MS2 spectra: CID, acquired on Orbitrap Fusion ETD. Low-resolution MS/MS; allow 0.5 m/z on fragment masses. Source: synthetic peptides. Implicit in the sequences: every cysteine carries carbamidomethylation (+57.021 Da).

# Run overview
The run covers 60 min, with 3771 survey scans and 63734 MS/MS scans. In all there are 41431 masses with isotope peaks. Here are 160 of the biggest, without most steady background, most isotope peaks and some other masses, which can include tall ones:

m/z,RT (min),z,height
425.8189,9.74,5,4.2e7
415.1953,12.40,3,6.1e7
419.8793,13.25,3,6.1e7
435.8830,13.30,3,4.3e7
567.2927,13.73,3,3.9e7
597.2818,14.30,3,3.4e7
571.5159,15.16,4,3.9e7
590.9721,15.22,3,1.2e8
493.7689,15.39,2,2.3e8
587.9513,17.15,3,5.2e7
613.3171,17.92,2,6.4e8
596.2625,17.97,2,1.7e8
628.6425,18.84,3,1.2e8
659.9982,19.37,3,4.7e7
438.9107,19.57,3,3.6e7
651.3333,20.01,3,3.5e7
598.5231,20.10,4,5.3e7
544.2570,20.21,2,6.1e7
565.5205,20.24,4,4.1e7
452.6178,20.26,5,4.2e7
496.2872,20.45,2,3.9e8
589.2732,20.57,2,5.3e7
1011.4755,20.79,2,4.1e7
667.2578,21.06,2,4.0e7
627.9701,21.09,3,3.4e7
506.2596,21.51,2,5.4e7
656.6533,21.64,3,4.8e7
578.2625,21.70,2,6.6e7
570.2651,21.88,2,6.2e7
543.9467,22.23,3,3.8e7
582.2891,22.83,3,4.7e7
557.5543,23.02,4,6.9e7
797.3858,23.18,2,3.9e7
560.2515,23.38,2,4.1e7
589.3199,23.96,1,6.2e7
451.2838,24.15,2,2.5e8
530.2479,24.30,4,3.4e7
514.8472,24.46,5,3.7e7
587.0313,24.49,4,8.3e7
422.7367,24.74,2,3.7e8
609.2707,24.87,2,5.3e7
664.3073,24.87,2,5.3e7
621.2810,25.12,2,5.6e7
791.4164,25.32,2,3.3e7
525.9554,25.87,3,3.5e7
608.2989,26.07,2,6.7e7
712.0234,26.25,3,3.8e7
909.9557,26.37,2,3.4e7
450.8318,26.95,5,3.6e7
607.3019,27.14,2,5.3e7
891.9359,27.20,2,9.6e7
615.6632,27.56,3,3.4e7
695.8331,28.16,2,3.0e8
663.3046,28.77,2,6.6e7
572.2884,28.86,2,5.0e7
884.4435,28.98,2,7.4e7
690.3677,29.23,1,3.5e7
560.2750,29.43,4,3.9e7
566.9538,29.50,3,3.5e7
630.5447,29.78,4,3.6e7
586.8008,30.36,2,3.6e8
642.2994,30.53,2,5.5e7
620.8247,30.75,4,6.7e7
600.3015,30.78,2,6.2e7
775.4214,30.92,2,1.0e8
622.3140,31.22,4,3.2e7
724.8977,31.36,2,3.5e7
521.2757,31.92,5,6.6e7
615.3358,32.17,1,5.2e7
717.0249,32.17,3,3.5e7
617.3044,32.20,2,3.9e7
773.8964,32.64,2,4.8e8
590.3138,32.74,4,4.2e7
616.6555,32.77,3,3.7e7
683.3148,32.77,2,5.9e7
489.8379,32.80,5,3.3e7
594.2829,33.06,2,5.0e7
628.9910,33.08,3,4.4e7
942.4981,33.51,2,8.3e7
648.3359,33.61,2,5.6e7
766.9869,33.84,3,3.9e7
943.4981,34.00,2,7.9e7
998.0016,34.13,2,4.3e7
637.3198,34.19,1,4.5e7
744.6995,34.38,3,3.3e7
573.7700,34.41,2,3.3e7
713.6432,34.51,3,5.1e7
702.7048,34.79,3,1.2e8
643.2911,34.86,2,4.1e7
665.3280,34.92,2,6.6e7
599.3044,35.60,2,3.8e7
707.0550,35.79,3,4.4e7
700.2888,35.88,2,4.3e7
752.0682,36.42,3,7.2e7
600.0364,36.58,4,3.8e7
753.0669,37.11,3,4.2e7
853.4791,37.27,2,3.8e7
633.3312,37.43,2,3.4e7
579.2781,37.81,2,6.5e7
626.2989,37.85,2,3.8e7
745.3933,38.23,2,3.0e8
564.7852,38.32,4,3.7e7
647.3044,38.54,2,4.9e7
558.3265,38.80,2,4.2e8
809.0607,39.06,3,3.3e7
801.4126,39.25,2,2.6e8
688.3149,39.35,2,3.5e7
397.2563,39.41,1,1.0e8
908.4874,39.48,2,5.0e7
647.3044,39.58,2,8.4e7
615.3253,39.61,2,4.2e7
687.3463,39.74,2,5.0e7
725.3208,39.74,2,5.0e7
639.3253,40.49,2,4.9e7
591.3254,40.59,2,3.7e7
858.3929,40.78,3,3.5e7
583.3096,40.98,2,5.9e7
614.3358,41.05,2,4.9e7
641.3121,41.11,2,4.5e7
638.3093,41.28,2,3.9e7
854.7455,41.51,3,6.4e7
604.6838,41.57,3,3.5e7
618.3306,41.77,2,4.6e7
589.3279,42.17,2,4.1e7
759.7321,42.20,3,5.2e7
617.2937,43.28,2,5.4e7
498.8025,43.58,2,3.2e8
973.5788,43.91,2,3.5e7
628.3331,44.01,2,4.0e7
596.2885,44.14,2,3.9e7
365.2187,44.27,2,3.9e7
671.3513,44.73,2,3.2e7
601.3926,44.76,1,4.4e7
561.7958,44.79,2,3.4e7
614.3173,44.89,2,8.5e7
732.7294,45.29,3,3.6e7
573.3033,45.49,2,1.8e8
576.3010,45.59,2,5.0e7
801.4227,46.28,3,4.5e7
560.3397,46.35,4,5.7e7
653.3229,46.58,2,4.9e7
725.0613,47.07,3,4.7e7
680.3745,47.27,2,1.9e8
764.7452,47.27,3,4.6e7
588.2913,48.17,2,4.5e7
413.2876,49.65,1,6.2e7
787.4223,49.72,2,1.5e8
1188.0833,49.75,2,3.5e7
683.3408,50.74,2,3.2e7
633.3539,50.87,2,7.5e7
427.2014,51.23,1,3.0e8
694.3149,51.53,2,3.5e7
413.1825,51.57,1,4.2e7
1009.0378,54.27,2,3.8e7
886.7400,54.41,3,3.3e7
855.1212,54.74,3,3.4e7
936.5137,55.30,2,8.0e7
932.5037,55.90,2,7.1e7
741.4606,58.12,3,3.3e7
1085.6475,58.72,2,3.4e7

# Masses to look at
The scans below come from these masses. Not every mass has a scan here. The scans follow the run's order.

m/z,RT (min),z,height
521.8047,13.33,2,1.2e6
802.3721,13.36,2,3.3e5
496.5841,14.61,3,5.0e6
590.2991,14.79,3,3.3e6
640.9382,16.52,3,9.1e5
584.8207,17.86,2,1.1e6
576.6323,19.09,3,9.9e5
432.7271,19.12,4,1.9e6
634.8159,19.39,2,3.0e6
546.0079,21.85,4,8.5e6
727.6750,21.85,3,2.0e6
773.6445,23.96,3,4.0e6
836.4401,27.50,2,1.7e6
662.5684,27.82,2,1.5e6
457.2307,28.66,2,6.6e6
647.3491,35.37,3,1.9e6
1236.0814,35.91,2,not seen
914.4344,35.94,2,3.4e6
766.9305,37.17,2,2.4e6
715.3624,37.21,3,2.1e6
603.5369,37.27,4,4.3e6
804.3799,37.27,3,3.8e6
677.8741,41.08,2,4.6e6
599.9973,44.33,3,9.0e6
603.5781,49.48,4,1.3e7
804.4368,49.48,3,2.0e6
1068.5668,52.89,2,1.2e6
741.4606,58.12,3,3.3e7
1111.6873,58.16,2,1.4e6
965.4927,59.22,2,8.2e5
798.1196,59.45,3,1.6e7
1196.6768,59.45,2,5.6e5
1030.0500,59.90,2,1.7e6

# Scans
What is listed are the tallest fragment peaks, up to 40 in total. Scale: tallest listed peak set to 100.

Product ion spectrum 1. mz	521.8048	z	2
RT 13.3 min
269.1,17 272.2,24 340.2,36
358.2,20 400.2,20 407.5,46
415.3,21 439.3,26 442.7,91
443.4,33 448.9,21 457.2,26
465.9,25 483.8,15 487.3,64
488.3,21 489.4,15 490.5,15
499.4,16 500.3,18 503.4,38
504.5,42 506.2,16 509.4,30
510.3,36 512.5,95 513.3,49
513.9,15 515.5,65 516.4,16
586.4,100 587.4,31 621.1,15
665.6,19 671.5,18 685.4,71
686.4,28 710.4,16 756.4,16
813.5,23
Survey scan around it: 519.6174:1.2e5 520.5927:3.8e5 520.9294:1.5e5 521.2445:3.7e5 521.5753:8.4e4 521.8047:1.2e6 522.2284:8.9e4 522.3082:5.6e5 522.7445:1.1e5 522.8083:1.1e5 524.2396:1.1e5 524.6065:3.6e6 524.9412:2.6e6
Fragment assignments:
ion	m/z
y2 +PR	272.2
y3 +K	400.2
y4 +S	487.3
y5 +V	586.4
y6 +V	685.4
y7 +A	756.4
y8 +G	813.5
y8²⁺	407.5
y9²⁺ +A	442.7
b5	358.2
b6 +V	457.2
b4-H2O	269.1
b5-H2O	340.2
b6-H2O	439.3
p-H2O²⁺	512.5
y4 isotope	488.3
y5 isotope	587.4
y6 isotope	686.4
Suggested sequence: SAAGAVVSKPR, confident, 99%

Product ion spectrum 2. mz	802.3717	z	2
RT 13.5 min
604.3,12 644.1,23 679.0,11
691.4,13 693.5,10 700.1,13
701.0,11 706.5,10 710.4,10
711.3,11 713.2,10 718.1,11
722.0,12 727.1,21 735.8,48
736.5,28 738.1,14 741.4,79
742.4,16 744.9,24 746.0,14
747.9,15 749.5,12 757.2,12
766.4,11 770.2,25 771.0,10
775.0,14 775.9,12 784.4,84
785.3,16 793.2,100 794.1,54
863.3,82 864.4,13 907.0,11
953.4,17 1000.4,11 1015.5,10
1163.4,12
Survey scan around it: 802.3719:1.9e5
Fragment assignments:
ion	m/z
y8	766.4
y9 +P	863.3
y10 +H	1000.4
y11 +Y	1163.4
y13²⁺ +KQ	710.4
b5	604.3
b6 +H	741.4
b8 +PD	953.4
b14²⁺	735.8
p-H2O²⁺	793.2
b6 isotope	742.4
y9 isotope	864.4
Suggested sequence: LAKQYHPDSGSNTAD, confident, 99%

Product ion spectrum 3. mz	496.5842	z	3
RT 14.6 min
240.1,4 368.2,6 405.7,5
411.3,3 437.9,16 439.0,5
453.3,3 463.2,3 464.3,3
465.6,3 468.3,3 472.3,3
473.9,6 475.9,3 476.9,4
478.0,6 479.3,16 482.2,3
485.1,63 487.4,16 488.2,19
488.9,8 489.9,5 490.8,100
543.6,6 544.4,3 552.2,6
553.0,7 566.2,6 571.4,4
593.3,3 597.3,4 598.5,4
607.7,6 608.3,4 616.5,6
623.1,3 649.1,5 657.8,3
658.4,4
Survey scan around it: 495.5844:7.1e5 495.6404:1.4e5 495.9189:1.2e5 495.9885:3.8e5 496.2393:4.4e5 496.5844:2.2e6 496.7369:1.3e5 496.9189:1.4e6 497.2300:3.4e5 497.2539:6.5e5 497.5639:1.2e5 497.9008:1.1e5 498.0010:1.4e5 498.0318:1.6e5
Fragment assignments:
ion	m/z
y5	566.2
y8²⁺ +GNH	437.9
y9²⁺ +T	488.2
y9-H2O²⁺	479.3
p-H2O³⁺	490.8
Suggested sequence: QQQQTGNHPITVH, fairly confident, 90%

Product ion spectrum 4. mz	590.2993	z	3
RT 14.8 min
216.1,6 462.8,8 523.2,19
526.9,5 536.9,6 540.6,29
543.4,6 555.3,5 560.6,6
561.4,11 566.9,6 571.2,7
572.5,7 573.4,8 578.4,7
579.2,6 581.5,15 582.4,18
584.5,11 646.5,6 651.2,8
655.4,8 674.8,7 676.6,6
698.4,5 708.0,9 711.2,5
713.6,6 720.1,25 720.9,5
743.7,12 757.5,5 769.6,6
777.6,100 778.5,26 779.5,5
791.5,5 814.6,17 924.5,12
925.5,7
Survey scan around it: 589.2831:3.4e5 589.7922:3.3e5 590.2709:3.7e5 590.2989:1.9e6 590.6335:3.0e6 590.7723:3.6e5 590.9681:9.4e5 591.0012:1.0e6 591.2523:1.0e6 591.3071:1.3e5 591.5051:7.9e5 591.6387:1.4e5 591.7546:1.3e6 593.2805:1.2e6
Fragment assignments:
ion	m/z
y8	924.5
y11²⁺ +EQK	655.4
y12²⁺ +E	720.1
y13²⁺ +D	777.6
b2 +SK	216.1
b13³⁺	523.2
y8²⁺ or b8-H2O²⁺	462.8
y14³⁺ or a5	561.4
p-H2O³⁺	584.5
y8 isotope	925.5
Suggested sequence: SKDEEQKPQQRPDLA, fairly confident, 90%

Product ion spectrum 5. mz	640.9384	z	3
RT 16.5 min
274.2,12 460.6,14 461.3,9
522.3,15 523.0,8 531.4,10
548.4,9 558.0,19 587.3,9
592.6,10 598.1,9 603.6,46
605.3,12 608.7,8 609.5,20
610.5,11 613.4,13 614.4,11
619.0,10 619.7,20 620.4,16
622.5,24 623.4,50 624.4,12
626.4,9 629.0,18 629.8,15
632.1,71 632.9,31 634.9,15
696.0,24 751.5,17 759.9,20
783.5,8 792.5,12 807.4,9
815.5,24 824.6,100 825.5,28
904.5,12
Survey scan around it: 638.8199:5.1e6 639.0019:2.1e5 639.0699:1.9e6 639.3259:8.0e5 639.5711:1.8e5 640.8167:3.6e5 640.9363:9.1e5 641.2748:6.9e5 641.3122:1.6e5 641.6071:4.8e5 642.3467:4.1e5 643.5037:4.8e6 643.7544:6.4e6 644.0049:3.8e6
Fragment assignments:
ion	m/z
y9²⁺	522.3
y10²⁺ +A	558.0
y11²⁺ +E	622.5
y13²⁺ +QM[Oxidation]	759.9
y14²⁺ +E	824.6
y15²⁺ +C	904.5
y15³⁺	603.6
b2 +LC	274.2
b6	807.4
y5 or b4	531.4
y12²⁺ or b11²⁺	696.0
Suggested sequence: LCEQM[Oxidation]EASCQHADVAR, confident, 99%

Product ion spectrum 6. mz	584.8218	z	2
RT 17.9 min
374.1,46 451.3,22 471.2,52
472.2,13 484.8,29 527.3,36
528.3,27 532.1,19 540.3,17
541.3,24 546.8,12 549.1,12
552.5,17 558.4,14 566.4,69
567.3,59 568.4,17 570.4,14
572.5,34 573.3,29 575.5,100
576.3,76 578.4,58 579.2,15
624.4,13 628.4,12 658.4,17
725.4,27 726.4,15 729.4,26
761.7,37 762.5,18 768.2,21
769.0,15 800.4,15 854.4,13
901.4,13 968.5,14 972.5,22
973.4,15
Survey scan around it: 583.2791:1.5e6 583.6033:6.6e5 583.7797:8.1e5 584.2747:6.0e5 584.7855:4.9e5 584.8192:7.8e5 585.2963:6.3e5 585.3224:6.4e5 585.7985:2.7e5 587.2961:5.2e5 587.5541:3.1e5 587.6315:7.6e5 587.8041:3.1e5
Fragment assignments:
ion	m/z
y5	527.3
y6 +T	628.4
y7 +T	729.4
y8 +A	800.4
y9 +T	901.4
y9²⁺	451.3
y10 +A	972.5
b6	541.3
b7-H2O	624.4
p-H2O²⁺	575.5
y10 isotope	973.4
Suggested sequence: PVATATTPSPAR, confident, 99%

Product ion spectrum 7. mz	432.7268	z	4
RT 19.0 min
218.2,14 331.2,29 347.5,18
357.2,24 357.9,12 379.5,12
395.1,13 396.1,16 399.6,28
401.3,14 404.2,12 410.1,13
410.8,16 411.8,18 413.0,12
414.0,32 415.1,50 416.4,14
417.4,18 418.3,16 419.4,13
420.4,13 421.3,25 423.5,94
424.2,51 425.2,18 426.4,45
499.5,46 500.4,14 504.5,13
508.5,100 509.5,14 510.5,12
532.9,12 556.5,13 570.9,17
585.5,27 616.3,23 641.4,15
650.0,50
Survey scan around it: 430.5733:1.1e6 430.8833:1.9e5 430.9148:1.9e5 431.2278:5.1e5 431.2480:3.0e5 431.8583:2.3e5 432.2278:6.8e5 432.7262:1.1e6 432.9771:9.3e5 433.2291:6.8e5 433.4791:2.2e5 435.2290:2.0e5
Fragment assignments:
ion	m/z
y2 +AK	218.2
y3 +L	331.2
y6 +GEV	616.3
y9²⁺ +AGP	421.3
b11²⁺	508.5
b13²⁺ +PG	585.5
b14²⁺ +E	650.0
Suggested sequence: QAHEAAHAAAGPGEVLAK, fairly confident, 90%

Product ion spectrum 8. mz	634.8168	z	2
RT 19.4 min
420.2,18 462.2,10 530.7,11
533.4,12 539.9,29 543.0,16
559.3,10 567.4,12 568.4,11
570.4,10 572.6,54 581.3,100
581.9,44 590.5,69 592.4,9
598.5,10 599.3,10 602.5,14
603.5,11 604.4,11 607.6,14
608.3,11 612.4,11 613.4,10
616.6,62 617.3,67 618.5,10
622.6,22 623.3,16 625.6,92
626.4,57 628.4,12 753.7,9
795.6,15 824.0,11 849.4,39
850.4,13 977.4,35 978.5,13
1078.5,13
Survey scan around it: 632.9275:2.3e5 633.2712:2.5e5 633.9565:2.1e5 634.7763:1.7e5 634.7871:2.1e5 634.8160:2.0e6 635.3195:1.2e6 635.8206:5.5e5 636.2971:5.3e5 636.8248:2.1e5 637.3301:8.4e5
Fragment assignments:
ion	m/z
y4	420.2
y5 +L	533.4
y6 +A	604.4
b9	849.4
b10 +Q	977.4
b11 +T	1078.5
b11²⁺	539.9
b12²⁺ +T	590.5
p-H2O²⁺	625.6
b9 isotope	850.4
b10 isotope	978.5
Suggested sequence: HSPAGSQALQTTA, confident, 99%

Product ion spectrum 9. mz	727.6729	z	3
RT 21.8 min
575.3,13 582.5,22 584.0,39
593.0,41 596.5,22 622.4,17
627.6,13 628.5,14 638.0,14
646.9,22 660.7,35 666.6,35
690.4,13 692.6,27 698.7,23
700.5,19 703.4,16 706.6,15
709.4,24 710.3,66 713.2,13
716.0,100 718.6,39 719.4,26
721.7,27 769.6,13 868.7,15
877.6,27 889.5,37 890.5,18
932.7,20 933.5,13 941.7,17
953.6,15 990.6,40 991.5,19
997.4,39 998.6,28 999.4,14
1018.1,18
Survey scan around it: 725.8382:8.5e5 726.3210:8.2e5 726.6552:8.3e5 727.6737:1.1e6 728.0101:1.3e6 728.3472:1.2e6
Fragment assignments:
ion	m/z
y5	575.3
y6 +Q	703.4
y8 +SV	889.5
y9 +T	990.6
y11²⁺ +GH	593.0
y14²⁺ +HTD	769.6
y16²⁺ +SE	877.6
y17²⁺ +Q	941.7
y18³⁺ +D	666.6
b9	997.4
b11²⁺ +GH	596.5
b12²⁺ +T	646.9
b13²⁺ +S	690.4
b18²⁺	953.6
b19²⁺ +E	1018.1
p-H2O³⁺	721.7
y8 isotope	890.5
y9 isotope	991.5
Suggested sequence: SPDQSEHTDGHTSVQSVIEK, confident, 99%

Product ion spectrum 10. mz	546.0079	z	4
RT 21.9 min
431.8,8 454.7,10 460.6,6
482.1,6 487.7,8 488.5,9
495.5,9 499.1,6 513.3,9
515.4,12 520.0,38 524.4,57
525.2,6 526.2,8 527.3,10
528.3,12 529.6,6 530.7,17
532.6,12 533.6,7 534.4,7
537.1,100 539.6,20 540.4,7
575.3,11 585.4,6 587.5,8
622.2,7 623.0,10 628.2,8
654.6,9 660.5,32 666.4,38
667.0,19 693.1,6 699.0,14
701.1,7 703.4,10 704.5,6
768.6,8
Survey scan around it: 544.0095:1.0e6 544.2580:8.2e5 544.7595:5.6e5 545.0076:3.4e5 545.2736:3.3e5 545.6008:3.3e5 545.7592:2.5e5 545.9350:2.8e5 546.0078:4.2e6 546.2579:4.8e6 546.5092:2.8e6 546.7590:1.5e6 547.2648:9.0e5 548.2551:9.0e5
Same neutral mass as scan 9, in a different charge state and at about the same time. The peaks in common include that scan's y5, y6 and y18³⁺.
Fragment assignments:
ion	m/z
y4	488.5
y5 +S	575.3
y6 +Q	703.4
y13²⁺	701.1
y18³⁺	666.4
y19³⁺ +P	699.0
b5	515.4
Suggested sequence: SPDQSEHTDGHTSVQSVIEK, confident, 99%

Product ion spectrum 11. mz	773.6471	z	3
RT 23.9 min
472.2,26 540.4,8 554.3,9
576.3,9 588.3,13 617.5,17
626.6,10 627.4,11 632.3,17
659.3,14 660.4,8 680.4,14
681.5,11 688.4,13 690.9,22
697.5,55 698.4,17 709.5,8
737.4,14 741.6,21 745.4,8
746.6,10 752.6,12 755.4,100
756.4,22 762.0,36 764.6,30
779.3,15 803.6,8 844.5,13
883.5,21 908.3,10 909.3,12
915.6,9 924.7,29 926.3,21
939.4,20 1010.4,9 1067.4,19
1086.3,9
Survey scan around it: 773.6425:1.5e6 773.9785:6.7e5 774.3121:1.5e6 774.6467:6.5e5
Fragment assignments:
ion	m/z
y4	472.2
y5 +C	632.3
y6 +F	779.3
y7 +C	939.4
y8 +A	1010.4
y9 +G	1067.4
y12²⁺ +PQT	697.5
y15²⁺ +PCD	883.5
b5	554.3
b8 +PCD	926.3
b13²⁺	690.9
b15²⁺ +CF	844.5
b8-H2O	908.3
b8-NH3	909.3
b14-H2O²⁺	762.0
Suggested sequence: QCHGAPCDPQTGACFCPAER, fairly confident, 90%

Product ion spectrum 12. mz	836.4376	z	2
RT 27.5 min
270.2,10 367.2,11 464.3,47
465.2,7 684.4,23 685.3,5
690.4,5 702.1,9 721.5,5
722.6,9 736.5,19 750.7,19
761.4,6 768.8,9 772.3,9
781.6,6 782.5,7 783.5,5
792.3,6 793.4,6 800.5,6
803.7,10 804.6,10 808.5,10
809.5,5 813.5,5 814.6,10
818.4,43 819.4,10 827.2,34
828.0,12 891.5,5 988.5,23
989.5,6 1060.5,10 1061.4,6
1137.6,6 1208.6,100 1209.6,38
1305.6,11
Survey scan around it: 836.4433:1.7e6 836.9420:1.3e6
Fragment assignments:
ion	m/z
y3 +PPG	270.2
y4 +P	367.2
y5 +P	464.3
y10	891.5
y11 +P	988.5
b6	684.4
b7 +P	781.6
b11	1137.6
b12 +A	1208.6
b13 +P	1305.6
b14²⁺ +P	702.1
b15²⁺ +P	750.7
p-H2O²⁺	827.2
y5 isotope	465.2
b6 isotope	685.3
y11 isotope	989.5
b12 isotope	1209.6
Suggested sequence: TRSEPLPPSATAPPPPG, fairly confident, 90%

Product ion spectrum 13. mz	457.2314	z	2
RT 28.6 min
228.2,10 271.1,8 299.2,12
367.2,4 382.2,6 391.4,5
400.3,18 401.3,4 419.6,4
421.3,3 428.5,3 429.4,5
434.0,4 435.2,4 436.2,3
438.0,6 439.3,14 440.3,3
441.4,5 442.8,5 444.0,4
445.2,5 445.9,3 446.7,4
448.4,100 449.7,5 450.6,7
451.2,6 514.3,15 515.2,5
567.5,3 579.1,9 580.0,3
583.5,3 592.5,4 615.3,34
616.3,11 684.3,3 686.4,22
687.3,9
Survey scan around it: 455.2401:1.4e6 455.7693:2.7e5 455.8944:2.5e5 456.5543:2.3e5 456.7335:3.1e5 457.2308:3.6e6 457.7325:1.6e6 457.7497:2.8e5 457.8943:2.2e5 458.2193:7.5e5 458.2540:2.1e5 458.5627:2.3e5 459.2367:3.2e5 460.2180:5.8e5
Fragment assignments:
ion	m/z
y4	367.2
y5 +F	514.3
y6 +T	615.3
y7 +A	686.4
b3 +GGL	228.2
b4 +A	299.2
b5 +T	400.3
b7 +FH	684.3
b5-H2O	382.2
a4	271.1
p-H2O²⁺	448.4
b5 isotope	401.3
y5 isotope	515.2
y6 isotope	616.3
y7 isotope	687.3
Suggested sequence: GGLATFHGPG, confident, 99%

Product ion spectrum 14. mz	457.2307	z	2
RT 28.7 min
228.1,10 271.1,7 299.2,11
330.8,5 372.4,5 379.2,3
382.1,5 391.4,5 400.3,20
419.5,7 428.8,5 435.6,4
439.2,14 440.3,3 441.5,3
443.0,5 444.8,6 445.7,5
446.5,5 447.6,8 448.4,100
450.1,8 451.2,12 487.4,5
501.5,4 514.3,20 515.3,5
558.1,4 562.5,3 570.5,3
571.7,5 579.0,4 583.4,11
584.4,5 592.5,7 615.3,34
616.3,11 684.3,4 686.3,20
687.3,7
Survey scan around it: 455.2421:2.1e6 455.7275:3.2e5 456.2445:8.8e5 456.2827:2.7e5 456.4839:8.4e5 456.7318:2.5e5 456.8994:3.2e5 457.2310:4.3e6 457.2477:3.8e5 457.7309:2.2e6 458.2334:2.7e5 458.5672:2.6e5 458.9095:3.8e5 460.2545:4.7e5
Same precursor as scan 13 and at about the same time. Shared peaks include that scan's b3, b4, b7, y5, y6 and y7.
Fragment assignments:
ion	m/z
y5	514.3
y6 +T	615.3
y7 +A	686.3
b3 +GGL	228.1
b4 +A	299.2
b7 +TFH	684.3
b5-H2O	382.1
a4	271.1
b5 or y8²⁺	400.3
p-H2O²⁺	448.4
y5 isotope	515.3
y6 isotope	616.3
y7 isotope	687.3
Suggested sequence: GGLATFHGPG, confident, 99%

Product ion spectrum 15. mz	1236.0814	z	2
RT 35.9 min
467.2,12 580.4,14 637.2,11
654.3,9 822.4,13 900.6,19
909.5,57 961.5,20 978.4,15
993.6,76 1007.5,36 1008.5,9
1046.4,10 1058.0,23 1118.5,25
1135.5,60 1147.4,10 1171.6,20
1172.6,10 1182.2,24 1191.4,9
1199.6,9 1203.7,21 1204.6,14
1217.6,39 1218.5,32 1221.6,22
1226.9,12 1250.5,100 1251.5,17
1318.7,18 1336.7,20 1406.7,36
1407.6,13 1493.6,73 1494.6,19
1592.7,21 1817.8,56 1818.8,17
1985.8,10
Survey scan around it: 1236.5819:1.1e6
Fragment assignments:
ion	m/z
y3 +CCK	467.2
y4 +L	580.4
y6 +EL	822.4
y8 +GQ	1007.5
y9 +Q	1135.5
y10 +D	1250.5
y12 +GV	1406.7
y13 +S	1493.6
y14 +V	1592.7
y16 +PQ	1817.8
y16²⁺	909.5
y18 +PA	1985.8
y18²⁺	993.6
y19²⁺ +E	1058.0
b6	654.3
b9 +PQV	978.4
b12 +SGV	1221.6
b13 +D	1336.7
y9-NH3	1118.5
y16-H2O²⁺	900.6
b6-NH3	637.2
b9-NH3	961.5
b12-H2O	1203.7
b13-H2O	1318.7
p-H2O²⁺	1226.9
y8 isotope	1008.5
y10 isotope	1251.5
y12 isotope	1407.6
y13 isotope	1494.6
y16 isotope	1818.8
Suggested sequence: QLDEPAPQVSGVDQGQELLCCK, confident, 99%

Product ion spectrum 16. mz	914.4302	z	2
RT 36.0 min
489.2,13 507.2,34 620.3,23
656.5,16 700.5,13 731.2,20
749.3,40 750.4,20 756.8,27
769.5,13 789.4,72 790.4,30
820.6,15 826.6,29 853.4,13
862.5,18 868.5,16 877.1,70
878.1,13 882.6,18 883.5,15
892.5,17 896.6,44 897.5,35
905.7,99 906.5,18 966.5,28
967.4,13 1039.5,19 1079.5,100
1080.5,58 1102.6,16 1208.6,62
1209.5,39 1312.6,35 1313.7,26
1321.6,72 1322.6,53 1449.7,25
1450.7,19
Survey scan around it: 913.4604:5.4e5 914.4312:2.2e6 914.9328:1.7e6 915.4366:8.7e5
Fragment assignments:
ion	m/z
y5	507.2
y6 +I	620.3
y7 +E	749.3
y8 +I	862.5
b7	853.4
b8 +L	966.5
b9 +I	1079.5
b10 +E	1208.6
b11 +I	1321.6
b12 +Q	1449.7
b14²⁺ +SD	826.6
b15²⁺ +T	877.1
y5-H2O	489.2
y7-H2O	731.2
p-H2O²⁺	905.7
y7 isotope	750.4
b8 isotope	967.4
b9 isotope	1080.5
b10 isotope	1209.5
b11 isotope	1322.6
b12 isotope	1450.7
Suggested sequence: TIHQEDELIEIQSDTG, fairly confident, 90%

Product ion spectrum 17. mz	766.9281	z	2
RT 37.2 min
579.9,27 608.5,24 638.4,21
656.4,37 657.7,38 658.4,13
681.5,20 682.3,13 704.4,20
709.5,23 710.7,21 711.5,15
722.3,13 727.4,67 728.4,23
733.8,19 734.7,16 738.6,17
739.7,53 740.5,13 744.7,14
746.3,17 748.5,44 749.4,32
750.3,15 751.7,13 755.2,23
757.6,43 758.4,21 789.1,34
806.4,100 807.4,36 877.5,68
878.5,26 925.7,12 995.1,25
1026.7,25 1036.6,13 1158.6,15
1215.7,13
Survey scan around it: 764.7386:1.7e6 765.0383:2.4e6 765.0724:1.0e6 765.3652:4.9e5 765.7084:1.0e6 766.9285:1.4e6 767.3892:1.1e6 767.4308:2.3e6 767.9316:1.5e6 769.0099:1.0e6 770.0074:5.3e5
Fragment assignments:
ion	m/z
y8	806.4
y9 +A	877.5
y12 +PAL	1158.6
y12²⁺	579.9
y13 +G	1215.7
y13²⁺	608.5
b7	656.4
b8 +A	727.4
y6 or b7-H2O	638.4
y7 or b8-H2O	709.5
p-H2O²⁺	757.6
b8 isotope	728.4
y8 isotope	807.4
y9 isotope	878.5
Suggested sequence: AFVGPALAPAPAPEPK, fairly confident, 90%

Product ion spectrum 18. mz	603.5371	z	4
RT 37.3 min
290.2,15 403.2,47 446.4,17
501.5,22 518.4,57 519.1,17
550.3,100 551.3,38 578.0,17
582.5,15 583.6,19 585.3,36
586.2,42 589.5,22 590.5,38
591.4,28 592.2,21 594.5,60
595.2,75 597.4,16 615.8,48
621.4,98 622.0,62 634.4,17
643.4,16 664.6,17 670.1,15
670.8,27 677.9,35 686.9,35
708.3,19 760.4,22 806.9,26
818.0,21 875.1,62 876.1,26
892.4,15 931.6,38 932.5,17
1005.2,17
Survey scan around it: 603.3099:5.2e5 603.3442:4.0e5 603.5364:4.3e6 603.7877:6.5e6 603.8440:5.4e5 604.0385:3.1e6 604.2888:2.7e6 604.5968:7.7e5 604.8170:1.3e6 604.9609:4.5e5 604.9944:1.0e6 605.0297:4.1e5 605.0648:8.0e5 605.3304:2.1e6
Fragment assignments:
ion	m/z
y2 +DR	290.2
y3 +I	403.2
y4 +F	550.3
y7 +DNL	892.4
b12²⁺	643.4
b13²⁺ +S	686.9
b15²⁺ +FD	818.0
b16²⁺ +N	875.1
b17²⁺ +L	931.6
b17³⁺	621.4
b18²⁺ +F	1005.2
b19³⁺ +I	708.3
b12-H2O²⁺	634.4
b13-H2O²⁺	677.9
b14²⁺ or y6-NH3	760.4
y4 isotope	551.3
Suggested sequence: HRVSSQAEDTSSSFDNLFIDR, fairly confident, 90%

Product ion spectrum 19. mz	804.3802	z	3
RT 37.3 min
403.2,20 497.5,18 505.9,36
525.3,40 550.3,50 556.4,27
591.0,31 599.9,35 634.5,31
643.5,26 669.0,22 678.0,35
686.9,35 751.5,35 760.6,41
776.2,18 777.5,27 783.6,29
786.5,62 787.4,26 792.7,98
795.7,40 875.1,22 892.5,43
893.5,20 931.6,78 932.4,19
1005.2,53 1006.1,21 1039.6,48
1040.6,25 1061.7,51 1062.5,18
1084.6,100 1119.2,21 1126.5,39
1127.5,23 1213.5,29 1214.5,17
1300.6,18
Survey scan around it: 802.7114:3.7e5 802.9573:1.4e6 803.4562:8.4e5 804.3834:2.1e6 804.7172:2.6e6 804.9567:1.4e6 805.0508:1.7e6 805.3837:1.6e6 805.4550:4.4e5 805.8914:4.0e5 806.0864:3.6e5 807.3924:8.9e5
Same neutral mass as scan 18, in a different charge state and at about the same time. Recurring here: that scan's b12²⁺, b13²⁺, b16²⁺, b17²⁺, b18²⁺, y3, y4 and y7.
Fragment assignments:
ion	m/z
y3 +IDR	403.2
y4 +F	550.3
y6 +NL	777.5
y7 +D	892.5
y8 +F	1039.6
y9 +S	1126.5
y10 +S	1213.5
y11 +S	1300.6
b9²⁺	505.9
b10²⁺ +T	556.4
b11²⁺ +S	599.9
b12²⁺ +S	643.5
b13²⁺ +S	686.9
b14²⁺ +F	760.6
b16²⁺ +DN	875.1
b17²⁺ +L	931.6
b18²⁺ +F	1005.2
b19²⁺ +I	1061.7
b20²⁺ +D	1119.2
b11-H2O²⁺	591.0
b12-H2O²⁺	634.5
b13-H2O²⁺	678.0
b14-H2O²⁺	751.5
y7 isotope	893.5
y8 isotope	1040.6
y9 isotope	1127.5
y10 isotope	1214.5
Suggested sequence: HRVSSQAEDTSSSFDNLFIDR, confident, 99%

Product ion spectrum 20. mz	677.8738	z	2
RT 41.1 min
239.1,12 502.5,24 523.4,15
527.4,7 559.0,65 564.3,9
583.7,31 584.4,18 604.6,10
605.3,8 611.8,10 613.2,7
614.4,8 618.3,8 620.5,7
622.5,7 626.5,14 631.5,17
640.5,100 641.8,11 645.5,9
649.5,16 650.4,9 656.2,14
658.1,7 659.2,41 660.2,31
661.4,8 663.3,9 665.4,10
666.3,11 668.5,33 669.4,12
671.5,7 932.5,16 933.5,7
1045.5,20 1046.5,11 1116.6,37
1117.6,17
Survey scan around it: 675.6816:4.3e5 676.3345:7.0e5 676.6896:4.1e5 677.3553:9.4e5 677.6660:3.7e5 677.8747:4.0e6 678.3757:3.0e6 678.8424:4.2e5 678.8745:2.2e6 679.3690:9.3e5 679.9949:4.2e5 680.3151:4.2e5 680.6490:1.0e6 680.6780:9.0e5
Fragment assignments:
ion	m/z
y2 +YG	239.1
b9	932.5
b10 +L	1045.5
b10²⁺	523.4
b11 +A	1116.6
b11²⁺	559.0
b12²⁺ +Y	640.5
b6-H2O	659.2
p-H2O²⁺	668.5
b9 isotope	933.5
b10 isotope	1046.5
b11 isotope	1117.6
Suggested sequence: LIHEPSAALLAYG, fairly confident, 90%

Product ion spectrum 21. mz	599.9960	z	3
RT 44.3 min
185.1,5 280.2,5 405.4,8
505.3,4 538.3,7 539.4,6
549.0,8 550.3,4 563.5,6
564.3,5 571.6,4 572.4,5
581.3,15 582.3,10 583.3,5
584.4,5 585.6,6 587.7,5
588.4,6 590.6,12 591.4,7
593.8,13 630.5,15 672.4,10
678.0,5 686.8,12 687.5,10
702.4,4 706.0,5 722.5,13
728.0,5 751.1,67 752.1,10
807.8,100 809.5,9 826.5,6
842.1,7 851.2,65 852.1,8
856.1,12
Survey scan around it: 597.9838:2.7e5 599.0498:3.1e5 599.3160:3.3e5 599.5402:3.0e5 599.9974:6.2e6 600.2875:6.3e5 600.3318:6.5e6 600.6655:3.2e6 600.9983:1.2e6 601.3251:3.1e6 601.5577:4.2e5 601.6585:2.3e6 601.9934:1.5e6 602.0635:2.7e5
Fragment assignments:
ion	m/z
y6	672.4
y7 +H	809.5
y7²⁺	405.4
y9²⁺ +AE	505.3
y10²⁺ +S	549.0
y11²⁺ +Y	630.5
y12²⁺ +L	686.8
y13²⁺ +A	722.5
y14²⁺ +G	751.1
y15²⁺ +L	807.8
y16²⁺ +S	851.2
b2 +PS	185.1
b7	702.4
b16²⁺	826.5
b3-H2O	280.2
Suggested sequence: PSLGALYSAEHGLLLEK, confident, 99%

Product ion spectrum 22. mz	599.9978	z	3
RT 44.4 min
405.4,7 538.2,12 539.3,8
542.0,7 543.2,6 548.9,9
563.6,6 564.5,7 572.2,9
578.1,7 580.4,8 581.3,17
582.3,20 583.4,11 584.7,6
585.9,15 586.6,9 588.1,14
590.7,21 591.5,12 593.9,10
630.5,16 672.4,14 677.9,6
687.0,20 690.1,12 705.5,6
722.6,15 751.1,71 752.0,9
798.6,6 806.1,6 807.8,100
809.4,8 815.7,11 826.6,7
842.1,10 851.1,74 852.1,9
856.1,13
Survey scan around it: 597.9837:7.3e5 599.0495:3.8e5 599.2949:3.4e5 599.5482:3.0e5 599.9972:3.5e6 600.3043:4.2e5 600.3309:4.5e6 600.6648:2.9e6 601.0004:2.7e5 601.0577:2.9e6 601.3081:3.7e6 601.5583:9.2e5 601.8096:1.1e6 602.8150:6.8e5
The same precursor as scan 21 and at about the same time. Recurring here: that scan's y7²⁺, y10²⁺, y11²⁺, y12²⁺, y13²⁺, y14²⁺, y15²⁺ and y16²⁺.
Fragment assignments:
ion	m/z
y6	672.4
y7 +H	809.4
y7²⁺	405.4
y10²⁺ +SAE	548.9
y11²⁺ +Y	630.5
y12²⁺ +L	687.0
y13²⁺ +A	722.6
y14²⁺ +G	751.1
y15²⁺ +L	807.8
y16²⁺ +S	851.1
b14²⁺	705.5
b16²⁺ +LE	826.6
Suggested sequence: PSLGALYSAEHGLLLEK, confident, 99%

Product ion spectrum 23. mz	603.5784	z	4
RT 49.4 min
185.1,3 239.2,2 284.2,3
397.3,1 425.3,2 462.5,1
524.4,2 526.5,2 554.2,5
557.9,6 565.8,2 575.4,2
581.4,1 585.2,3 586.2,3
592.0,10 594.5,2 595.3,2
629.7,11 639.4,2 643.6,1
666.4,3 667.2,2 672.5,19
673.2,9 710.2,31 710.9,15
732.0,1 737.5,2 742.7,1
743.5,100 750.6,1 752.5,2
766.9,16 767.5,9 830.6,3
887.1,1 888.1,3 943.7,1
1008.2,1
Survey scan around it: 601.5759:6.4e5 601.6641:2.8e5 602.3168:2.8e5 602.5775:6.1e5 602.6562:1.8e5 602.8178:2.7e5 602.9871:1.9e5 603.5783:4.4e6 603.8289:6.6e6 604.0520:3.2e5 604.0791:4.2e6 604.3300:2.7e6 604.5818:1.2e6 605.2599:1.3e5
Fragment assignments:
ion	m/z
y3 +IHR	425.3
y4 +V	524.4
y15³⁺	592.0
y16³⁺ +L	629.7
y17³⁺ +E	672.5
y18³⁺ +L	710.2
y19³⁺ +V	743.5
b2 +IA	185.1
b3 +V	284.2
b4 +L	397.3
b5 +E	526.5
b6 +L	639.4
b16²⁺	888.1
y10-H2O²⁺	565.8
b14²⁺ or y20³⁺	766.9
Suggested sequence: IAVLELICDVHNPGQDLVIHR, confident, 99%

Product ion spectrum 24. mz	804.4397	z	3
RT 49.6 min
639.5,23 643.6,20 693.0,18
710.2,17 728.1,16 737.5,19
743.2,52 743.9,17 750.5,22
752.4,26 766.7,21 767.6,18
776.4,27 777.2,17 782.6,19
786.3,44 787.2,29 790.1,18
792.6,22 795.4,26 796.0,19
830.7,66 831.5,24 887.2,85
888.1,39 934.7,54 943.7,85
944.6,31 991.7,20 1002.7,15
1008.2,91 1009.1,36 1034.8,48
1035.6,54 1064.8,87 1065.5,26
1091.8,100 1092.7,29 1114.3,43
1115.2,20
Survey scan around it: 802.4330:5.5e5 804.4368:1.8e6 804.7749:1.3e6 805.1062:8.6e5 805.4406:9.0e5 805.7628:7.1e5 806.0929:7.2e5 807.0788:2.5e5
Fragment assignments:
ion	m/z
y9	1034.8
y11²⁺ +HN	643.6
y12²⁺ +V	693.0
y13²⁺ +D	750.5
y15²⁺ +IC	887.2
y16²⁺ +L	943.7
y17²⁺ +E	1008.2
y18²⁺ +L	1064.8
y19²⁺ +V	1114.3
y19³⁺	743.2
b6	639.5
b14²⁺	766.7
y6 or b7	752.4
y14²⁺ or b15²⁺	830.7
Suggested sequence: IAVLELICDVHNPGQDLVIHR, fairly confident, 90%

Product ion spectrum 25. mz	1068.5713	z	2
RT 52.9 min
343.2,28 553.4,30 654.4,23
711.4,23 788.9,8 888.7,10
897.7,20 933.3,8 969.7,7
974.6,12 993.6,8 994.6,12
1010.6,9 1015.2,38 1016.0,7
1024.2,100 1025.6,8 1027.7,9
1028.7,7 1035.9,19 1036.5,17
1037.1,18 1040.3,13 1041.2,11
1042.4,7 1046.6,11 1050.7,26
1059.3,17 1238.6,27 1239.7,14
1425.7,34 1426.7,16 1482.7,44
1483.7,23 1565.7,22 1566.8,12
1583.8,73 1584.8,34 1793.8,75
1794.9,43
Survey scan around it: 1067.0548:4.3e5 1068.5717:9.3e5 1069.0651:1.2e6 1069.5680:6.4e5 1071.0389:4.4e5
Fragment assignments:
ion	m/z
y4	343.2
y6 +PL	553.4
y7 +T	654.4
y14	1425.7
b6	711.4
b9 +PGE	994.6
b13	1482.7
b14 +T	1583.8
b16 +PL	1793.8
b16²⁺	897.7
b18²⁺ +PG	974.6
b19²⁺ +V	1024.2
b14-H2O	1565.7
b19-H2O²⁺	1015.2
y14 isotope	1426.7
b13 isotope	1483.7
b14 isotope	1584.8
b16 isotope	1794.9
Suggested sequence: VTLHLFPGENCTLTPLPGVA, fairly confident, 90%

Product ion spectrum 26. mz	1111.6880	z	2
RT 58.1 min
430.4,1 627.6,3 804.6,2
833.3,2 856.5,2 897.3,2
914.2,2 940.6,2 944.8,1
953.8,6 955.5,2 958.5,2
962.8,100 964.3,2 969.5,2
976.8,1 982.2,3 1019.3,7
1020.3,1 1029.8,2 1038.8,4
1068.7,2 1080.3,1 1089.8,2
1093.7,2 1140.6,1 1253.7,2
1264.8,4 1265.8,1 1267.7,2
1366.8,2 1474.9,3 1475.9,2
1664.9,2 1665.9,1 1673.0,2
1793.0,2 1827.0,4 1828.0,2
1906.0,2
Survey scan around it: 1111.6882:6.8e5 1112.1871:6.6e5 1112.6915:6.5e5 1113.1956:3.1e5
Fragment assignments:
ion	m/z
y9	955.5
y12 +PVI	1264.8
y14 +PL	1474.9
y16 +PT	1673.0
y18 +PG	1827.0
y18²⁺	914.2
y19²⁺ +P	962.8
y20²⁺ +L	1019.3
b10	958.5
b13 +PVI	1267.7
b17	1664.9
b18 +Q	1793.0
b20²⁺ +IG	982.2
y12 isotope	1265.8
y14 isotope	1475.9
b17 isotope	1665.9
y18 isotope	1828.0
Suggested sequence: GKLPPGPTPLPVIGNILQIGIK, confident, 99%

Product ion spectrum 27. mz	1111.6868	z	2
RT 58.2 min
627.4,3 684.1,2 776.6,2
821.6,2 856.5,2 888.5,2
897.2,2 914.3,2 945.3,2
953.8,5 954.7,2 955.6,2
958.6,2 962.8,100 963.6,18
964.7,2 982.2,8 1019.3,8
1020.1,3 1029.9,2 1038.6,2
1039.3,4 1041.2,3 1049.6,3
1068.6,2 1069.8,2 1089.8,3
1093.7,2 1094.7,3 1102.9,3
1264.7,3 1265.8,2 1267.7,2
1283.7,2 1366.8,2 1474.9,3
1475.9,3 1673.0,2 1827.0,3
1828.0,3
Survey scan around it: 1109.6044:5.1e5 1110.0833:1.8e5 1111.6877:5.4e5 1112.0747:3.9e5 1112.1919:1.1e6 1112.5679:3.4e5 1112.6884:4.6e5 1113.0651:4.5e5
The same precursor as scan 26 and at about the same time. The peaks in common include scan 26's b20²⁺, y9, y12, y14, y18, y18²⁺, y19²⁺ and y20²⁺.
Fragment assignments:
ion	m/z
y9	955.6
y10 +I	1068.6
y12 +PV	1264.7
y14 +PL	1474.9
y18	1827.0
y18²⁺	914.3
y19²⁺ +P	962.8
y20²⁺ +L	1019.3
b10	958.6
b13 +PVI	1267.7
b16²⁺ +GNI	776.6
b20²⁺	982.2
b11-NH3	1038.6
p-H2O²⁺	1102.9
y12 isotope	1265.8
y18 isotope	1828.0
Suggested sequence: GKLPPGPTPLPVIGNILQIGIK, confident, 99%

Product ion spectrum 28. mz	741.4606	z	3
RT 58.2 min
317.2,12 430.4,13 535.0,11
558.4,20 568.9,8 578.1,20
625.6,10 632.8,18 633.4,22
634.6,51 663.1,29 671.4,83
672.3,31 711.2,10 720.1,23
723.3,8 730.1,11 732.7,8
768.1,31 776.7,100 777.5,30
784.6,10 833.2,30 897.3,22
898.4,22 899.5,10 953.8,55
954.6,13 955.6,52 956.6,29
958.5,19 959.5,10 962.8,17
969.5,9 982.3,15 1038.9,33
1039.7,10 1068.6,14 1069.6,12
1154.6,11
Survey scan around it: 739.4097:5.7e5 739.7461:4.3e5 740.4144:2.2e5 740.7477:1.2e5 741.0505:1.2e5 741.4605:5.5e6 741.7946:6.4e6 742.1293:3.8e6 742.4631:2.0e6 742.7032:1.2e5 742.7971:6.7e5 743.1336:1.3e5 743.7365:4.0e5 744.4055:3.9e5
Same neutral mass as scan 27, at another charge and at about the same time. Shared peaks include scan 27's b10, b16²⁺, b20²⁺, y9, y10 and y19²⁺.
Fragment assignments:
ion	m/z
y3 +GIK	317.2
y4 +I	430.4
y5 +Q	558.4
y6 +L	671.4
y7 +I	784.6
y8 +N	898.4
y9 +G	955.6
y10 +I	1068.6
y10²⁺	535.0
y12²⁺ +PV	632.8
y19²⁺	962.8
b10	958.5
b12 +PV	1154.6
b12²⁺	578.1
b13²⁺ +I	634.6
b14²⁺ +G	663.1
b15²⁺ +N	720.1
b16²⁺ +I	776.7
b17²⁺ +L	833.2
b18²⁺ +Q	897.3
b19²⁺ +I	953.8
b20²⁺ +G	982.3
b21²⁺ +I	1038.9
b12-H2O²⁺	568.9
b13-H2O²⁺	625.6
y6 isotope	672.3
y8 isotope	899.5
y9 isotope	956.6
b10 isotope	959.5
Suggested sequence: GKLPPGPTPLPVIGNILQIGIK, confident, 99%

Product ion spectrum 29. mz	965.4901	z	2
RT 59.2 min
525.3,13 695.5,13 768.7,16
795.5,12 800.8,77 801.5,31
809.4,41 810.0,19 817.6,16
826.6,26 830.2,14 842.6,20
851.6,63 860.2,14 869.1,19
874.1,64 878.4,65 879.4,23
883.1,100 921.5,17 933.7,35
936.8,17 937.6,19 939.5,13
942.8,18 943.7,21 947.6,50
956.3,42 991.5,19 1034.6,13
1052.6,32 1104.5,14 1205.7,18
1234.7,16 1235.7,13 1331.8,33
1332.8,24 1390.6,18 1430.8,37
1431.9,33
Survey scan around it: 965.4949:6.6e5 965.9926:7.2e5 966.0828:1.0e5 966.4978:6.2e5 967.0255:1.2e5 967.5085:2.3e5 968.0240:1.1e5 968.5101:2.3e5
Fragment assignments:
ion	m/z
y6	878.4
y7 +I	991.5
y8 +L	1104.5
y9 +T	1205.7
y11 +GQ	1390.6
y14²⁺ +TPL	851.6
b8	826.6
b9 +L	939.5
b10 +I	1052.6
b15²⁺	883.1
y14-H2O²⁺	842.6
b9-H2O	921.5
b10-H2O	1034.6
b8-NH3 or b14²⁺	809.4
p-H2O²⁺	956.3
y6 isotope	879.4
Suggested sequence: LDTPLGQTLIRM[Oxidation]DFFF, confident, 99%

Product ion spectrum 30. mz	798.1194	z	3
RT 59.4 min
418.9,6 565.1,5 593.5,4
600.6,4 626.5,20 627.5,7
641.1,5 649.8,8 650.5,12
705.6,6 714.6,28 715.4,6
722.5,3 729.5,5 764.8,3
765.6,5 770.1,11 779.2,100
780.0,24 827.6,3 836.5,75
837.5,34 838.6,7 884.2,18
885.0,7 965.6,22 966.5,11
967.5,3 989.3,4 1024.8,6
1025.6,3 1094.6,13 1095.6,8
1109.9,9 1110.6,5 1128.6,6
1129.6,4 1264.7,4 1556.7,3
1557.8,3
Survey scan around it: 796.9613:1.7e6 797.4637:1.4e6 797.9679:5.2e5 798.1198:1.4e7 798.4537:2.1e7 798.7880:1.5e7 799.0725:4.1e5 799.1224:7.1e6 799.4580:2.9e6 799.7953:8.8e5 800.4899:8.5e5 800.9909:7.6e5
Fragment assignments:
ion	m/z
y6	626.5
y8 +PL	836.5
y8²⁺	418.9
y9 +E	965.6
y10 +E	1094.6
y12 +GL	1264.7
b9	1128.6
b10²⁺ +G	593.5
b11²⁺ +L	649.8
b12²⁺ +E	714.6
b13 +E	1556.7
b13²⁺	779.2
b14²⁺ +P	827.6
b15²⁺ +L	884.2
b17²⁺ +PL	989.3
b18²⁺ +A	1024.8
b20²⁺ +GI	1109.9
y7-NH3	722.5
b9-H2O	1110.6
b11-H2O²⁺	641.1
b12-H2O²⁺	705.6
b13-H2O²⁺	770.1
y6 isotope	627.5
y8 isotope	837.5
y9 isotope	966.5
y10 isotope	1095.6
b9 isotope	1129.6
b13 isotope	1557.8
Suggested sequence: WDRPLFTLVGLEEPLPLAGIR, confident, 99%

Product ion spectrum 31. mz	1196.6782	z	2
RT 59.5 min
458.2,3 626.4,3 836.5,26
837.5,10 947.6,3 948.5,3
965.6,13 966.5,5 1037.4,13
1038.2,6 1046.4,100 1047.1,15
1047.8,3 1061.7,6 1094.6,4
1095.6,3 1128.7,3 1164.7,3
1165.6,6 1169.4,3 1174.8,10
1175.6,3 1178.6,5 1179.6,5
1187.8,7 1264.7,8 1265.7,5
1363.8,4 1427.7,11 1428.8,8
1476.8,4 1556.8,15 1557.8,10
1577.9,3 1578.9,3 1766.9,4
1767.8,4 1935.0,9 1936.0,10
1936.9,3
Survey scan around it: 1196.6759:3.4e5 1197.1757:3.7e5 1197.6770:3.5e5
The same neutral mass as scan 30, in a different charge state and at about the same time. Shared peaks include scan 30's b9, b13, y6, y8, y9, y10 and y12.
Fragment assignments:
ion	m/z
y6	626.4
y8 +PL	836.5
y9 +E	965.6
y10 +E	1094.6
y12 +GL	1264.7
y13 +V	1363.8
y14 +L	1476.8
y15 +T	1577.9
y18 +PLF	1935.0
y19²⁺ +R	1046.4
b3 +WDR	458.2
b9	1128.7
b12 +GLE	1427.7
b13 +E	1556.8
b15 +PL	1766.9
y9-H2O	947.6
y9-NH3	948.5
p-H2O²⁺	1187.8
y8 isotope	837.5
y9 isotope	966.5
y10 isotope	1095.6
y12 isotope	1265.7
b12 isotope	1428.8
b13 isotope	1557.8
y15 isotope	1578.9
b15 isotope	1767.8
y18 isotope	1936.0
Suggested sequence: WDRPLFTLVGLEEPLPLAGIR, confident, 99%

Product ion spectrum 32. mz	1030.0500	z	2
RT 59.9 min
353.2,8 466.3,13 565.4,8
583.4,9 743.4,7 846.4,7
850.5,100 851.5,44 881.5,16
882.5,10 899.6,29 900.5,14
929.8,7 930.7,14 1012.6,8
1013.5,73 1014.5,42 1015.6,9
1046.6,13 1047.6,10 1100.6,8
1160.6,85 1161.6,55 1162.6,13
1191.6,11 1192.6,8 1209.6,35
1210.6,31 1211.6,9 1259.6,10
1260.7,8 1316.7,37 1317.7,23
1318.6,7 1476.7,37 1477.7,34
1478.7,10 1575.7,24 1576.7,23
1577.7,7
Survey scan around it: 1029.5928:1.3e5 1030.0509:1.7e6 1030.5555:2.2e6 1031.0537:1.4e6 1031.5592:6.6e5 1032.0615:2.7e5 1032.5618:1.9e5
Fragment assignments:
ion	m/z
y8	850.5
y9 +Y	1013.5
y10 +F	1160.6
y11 +V	1259.6
y12 +G	1316.7
y13 +C	1476.7
y14 +V	1575.7
y17²⁺ +IGI	929.8
b6	583.4
b7 +C	743.4
b9 +GV	899.6
b10 +F	1046.6
b11 +Y	1209.6
b4-H2O	353.2
b6-H2O	565.4
b9-H2O	881.5
b11-H2O	1191.6
b5-H2O or y4	466.3
y8 isotope	851.5
b9-H2O isotope	882.5
b9 isotope	900.5
y9 isotope	1014.5
b10 isotope	1047.6
y10 isotope	1161.6
b11 isotope	1210.6
y11 isotope	1260.7
y12 isotope	1317.7
y13 isotope	1477.7
y14 isotope	1576.7
Suggested sequence: SLIGIVCGVFYPSSLAFTK, confident, 99%

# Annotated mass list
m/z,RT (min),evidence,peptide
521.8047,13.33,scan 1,SAAGAVVSKPR
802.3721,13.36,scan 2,LAKQYHPDSGSNTAD
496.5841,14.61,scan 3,QQQQTGNHPITVH
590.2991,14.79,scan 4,SKDEEQKPQQRPDLA
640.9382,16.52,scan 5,LCEQM[Oxidation]EASCQHADVAR
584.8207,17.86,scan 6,PVATATTPSPAR
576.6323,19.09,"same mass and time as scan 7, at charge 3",QAHEAAHAAAGPGEVLAK
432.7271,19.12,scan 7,QAHEAAHAAAGPGEVLAK
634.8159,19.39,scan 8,HSPAGSQALQTTA
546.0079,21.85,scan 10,SPDQSEHTDGHTSVQSVIEK
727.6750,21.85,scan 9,SPDQSEHTDGHTSVQSVIEK
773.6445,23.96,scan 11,QCHGAPCDPQTGACFCPAER
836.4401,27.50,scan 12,TRSEPLPPSATAPPPPG
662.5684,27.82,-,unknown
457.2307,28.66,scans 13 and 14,GGLATFHGPG
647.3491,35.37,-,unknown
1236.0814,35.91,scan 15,QLDEPAPQVSGVDQGQELLCCK
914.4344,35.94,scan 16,TIHQEDELIEIQSDTG
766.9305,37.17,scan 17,AFVGPALAPAPAPEPK
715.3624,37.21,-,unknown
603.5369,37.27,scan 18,HRVSSQAEDTSSSFDNLFIDR
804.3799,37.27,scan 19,HRVSSQAEDTSSSFDNLFIDR
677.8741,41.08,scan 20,LIHEPSAALLAYG
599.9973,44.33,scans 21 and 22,PSLGALYSAEHGLLLEK
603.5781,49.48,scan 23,IAVLELICDVHNPGQDLVIHR
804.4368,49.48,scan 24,IAVLELICDVHNPGQDLVIHR
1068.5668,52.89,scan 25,VTLHLFPGENCTLTPLPGVA
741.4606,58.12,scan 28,GKLPPGPTPLPVIGNILQIGIK
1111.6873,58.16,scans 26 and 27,GKLPPGPTPLPVIGNILQIGIK
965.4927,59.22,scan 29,LDTPLGQTLIRM[Oxidation]DFFF
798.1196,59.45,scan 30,WDRPLFTLVGLEEPLPLAGIR
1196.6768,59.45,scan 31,WDRPLFTLVGLEEPLPLAGIR
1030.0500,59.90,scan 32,SLIGIVCGVFYPSSLAFTK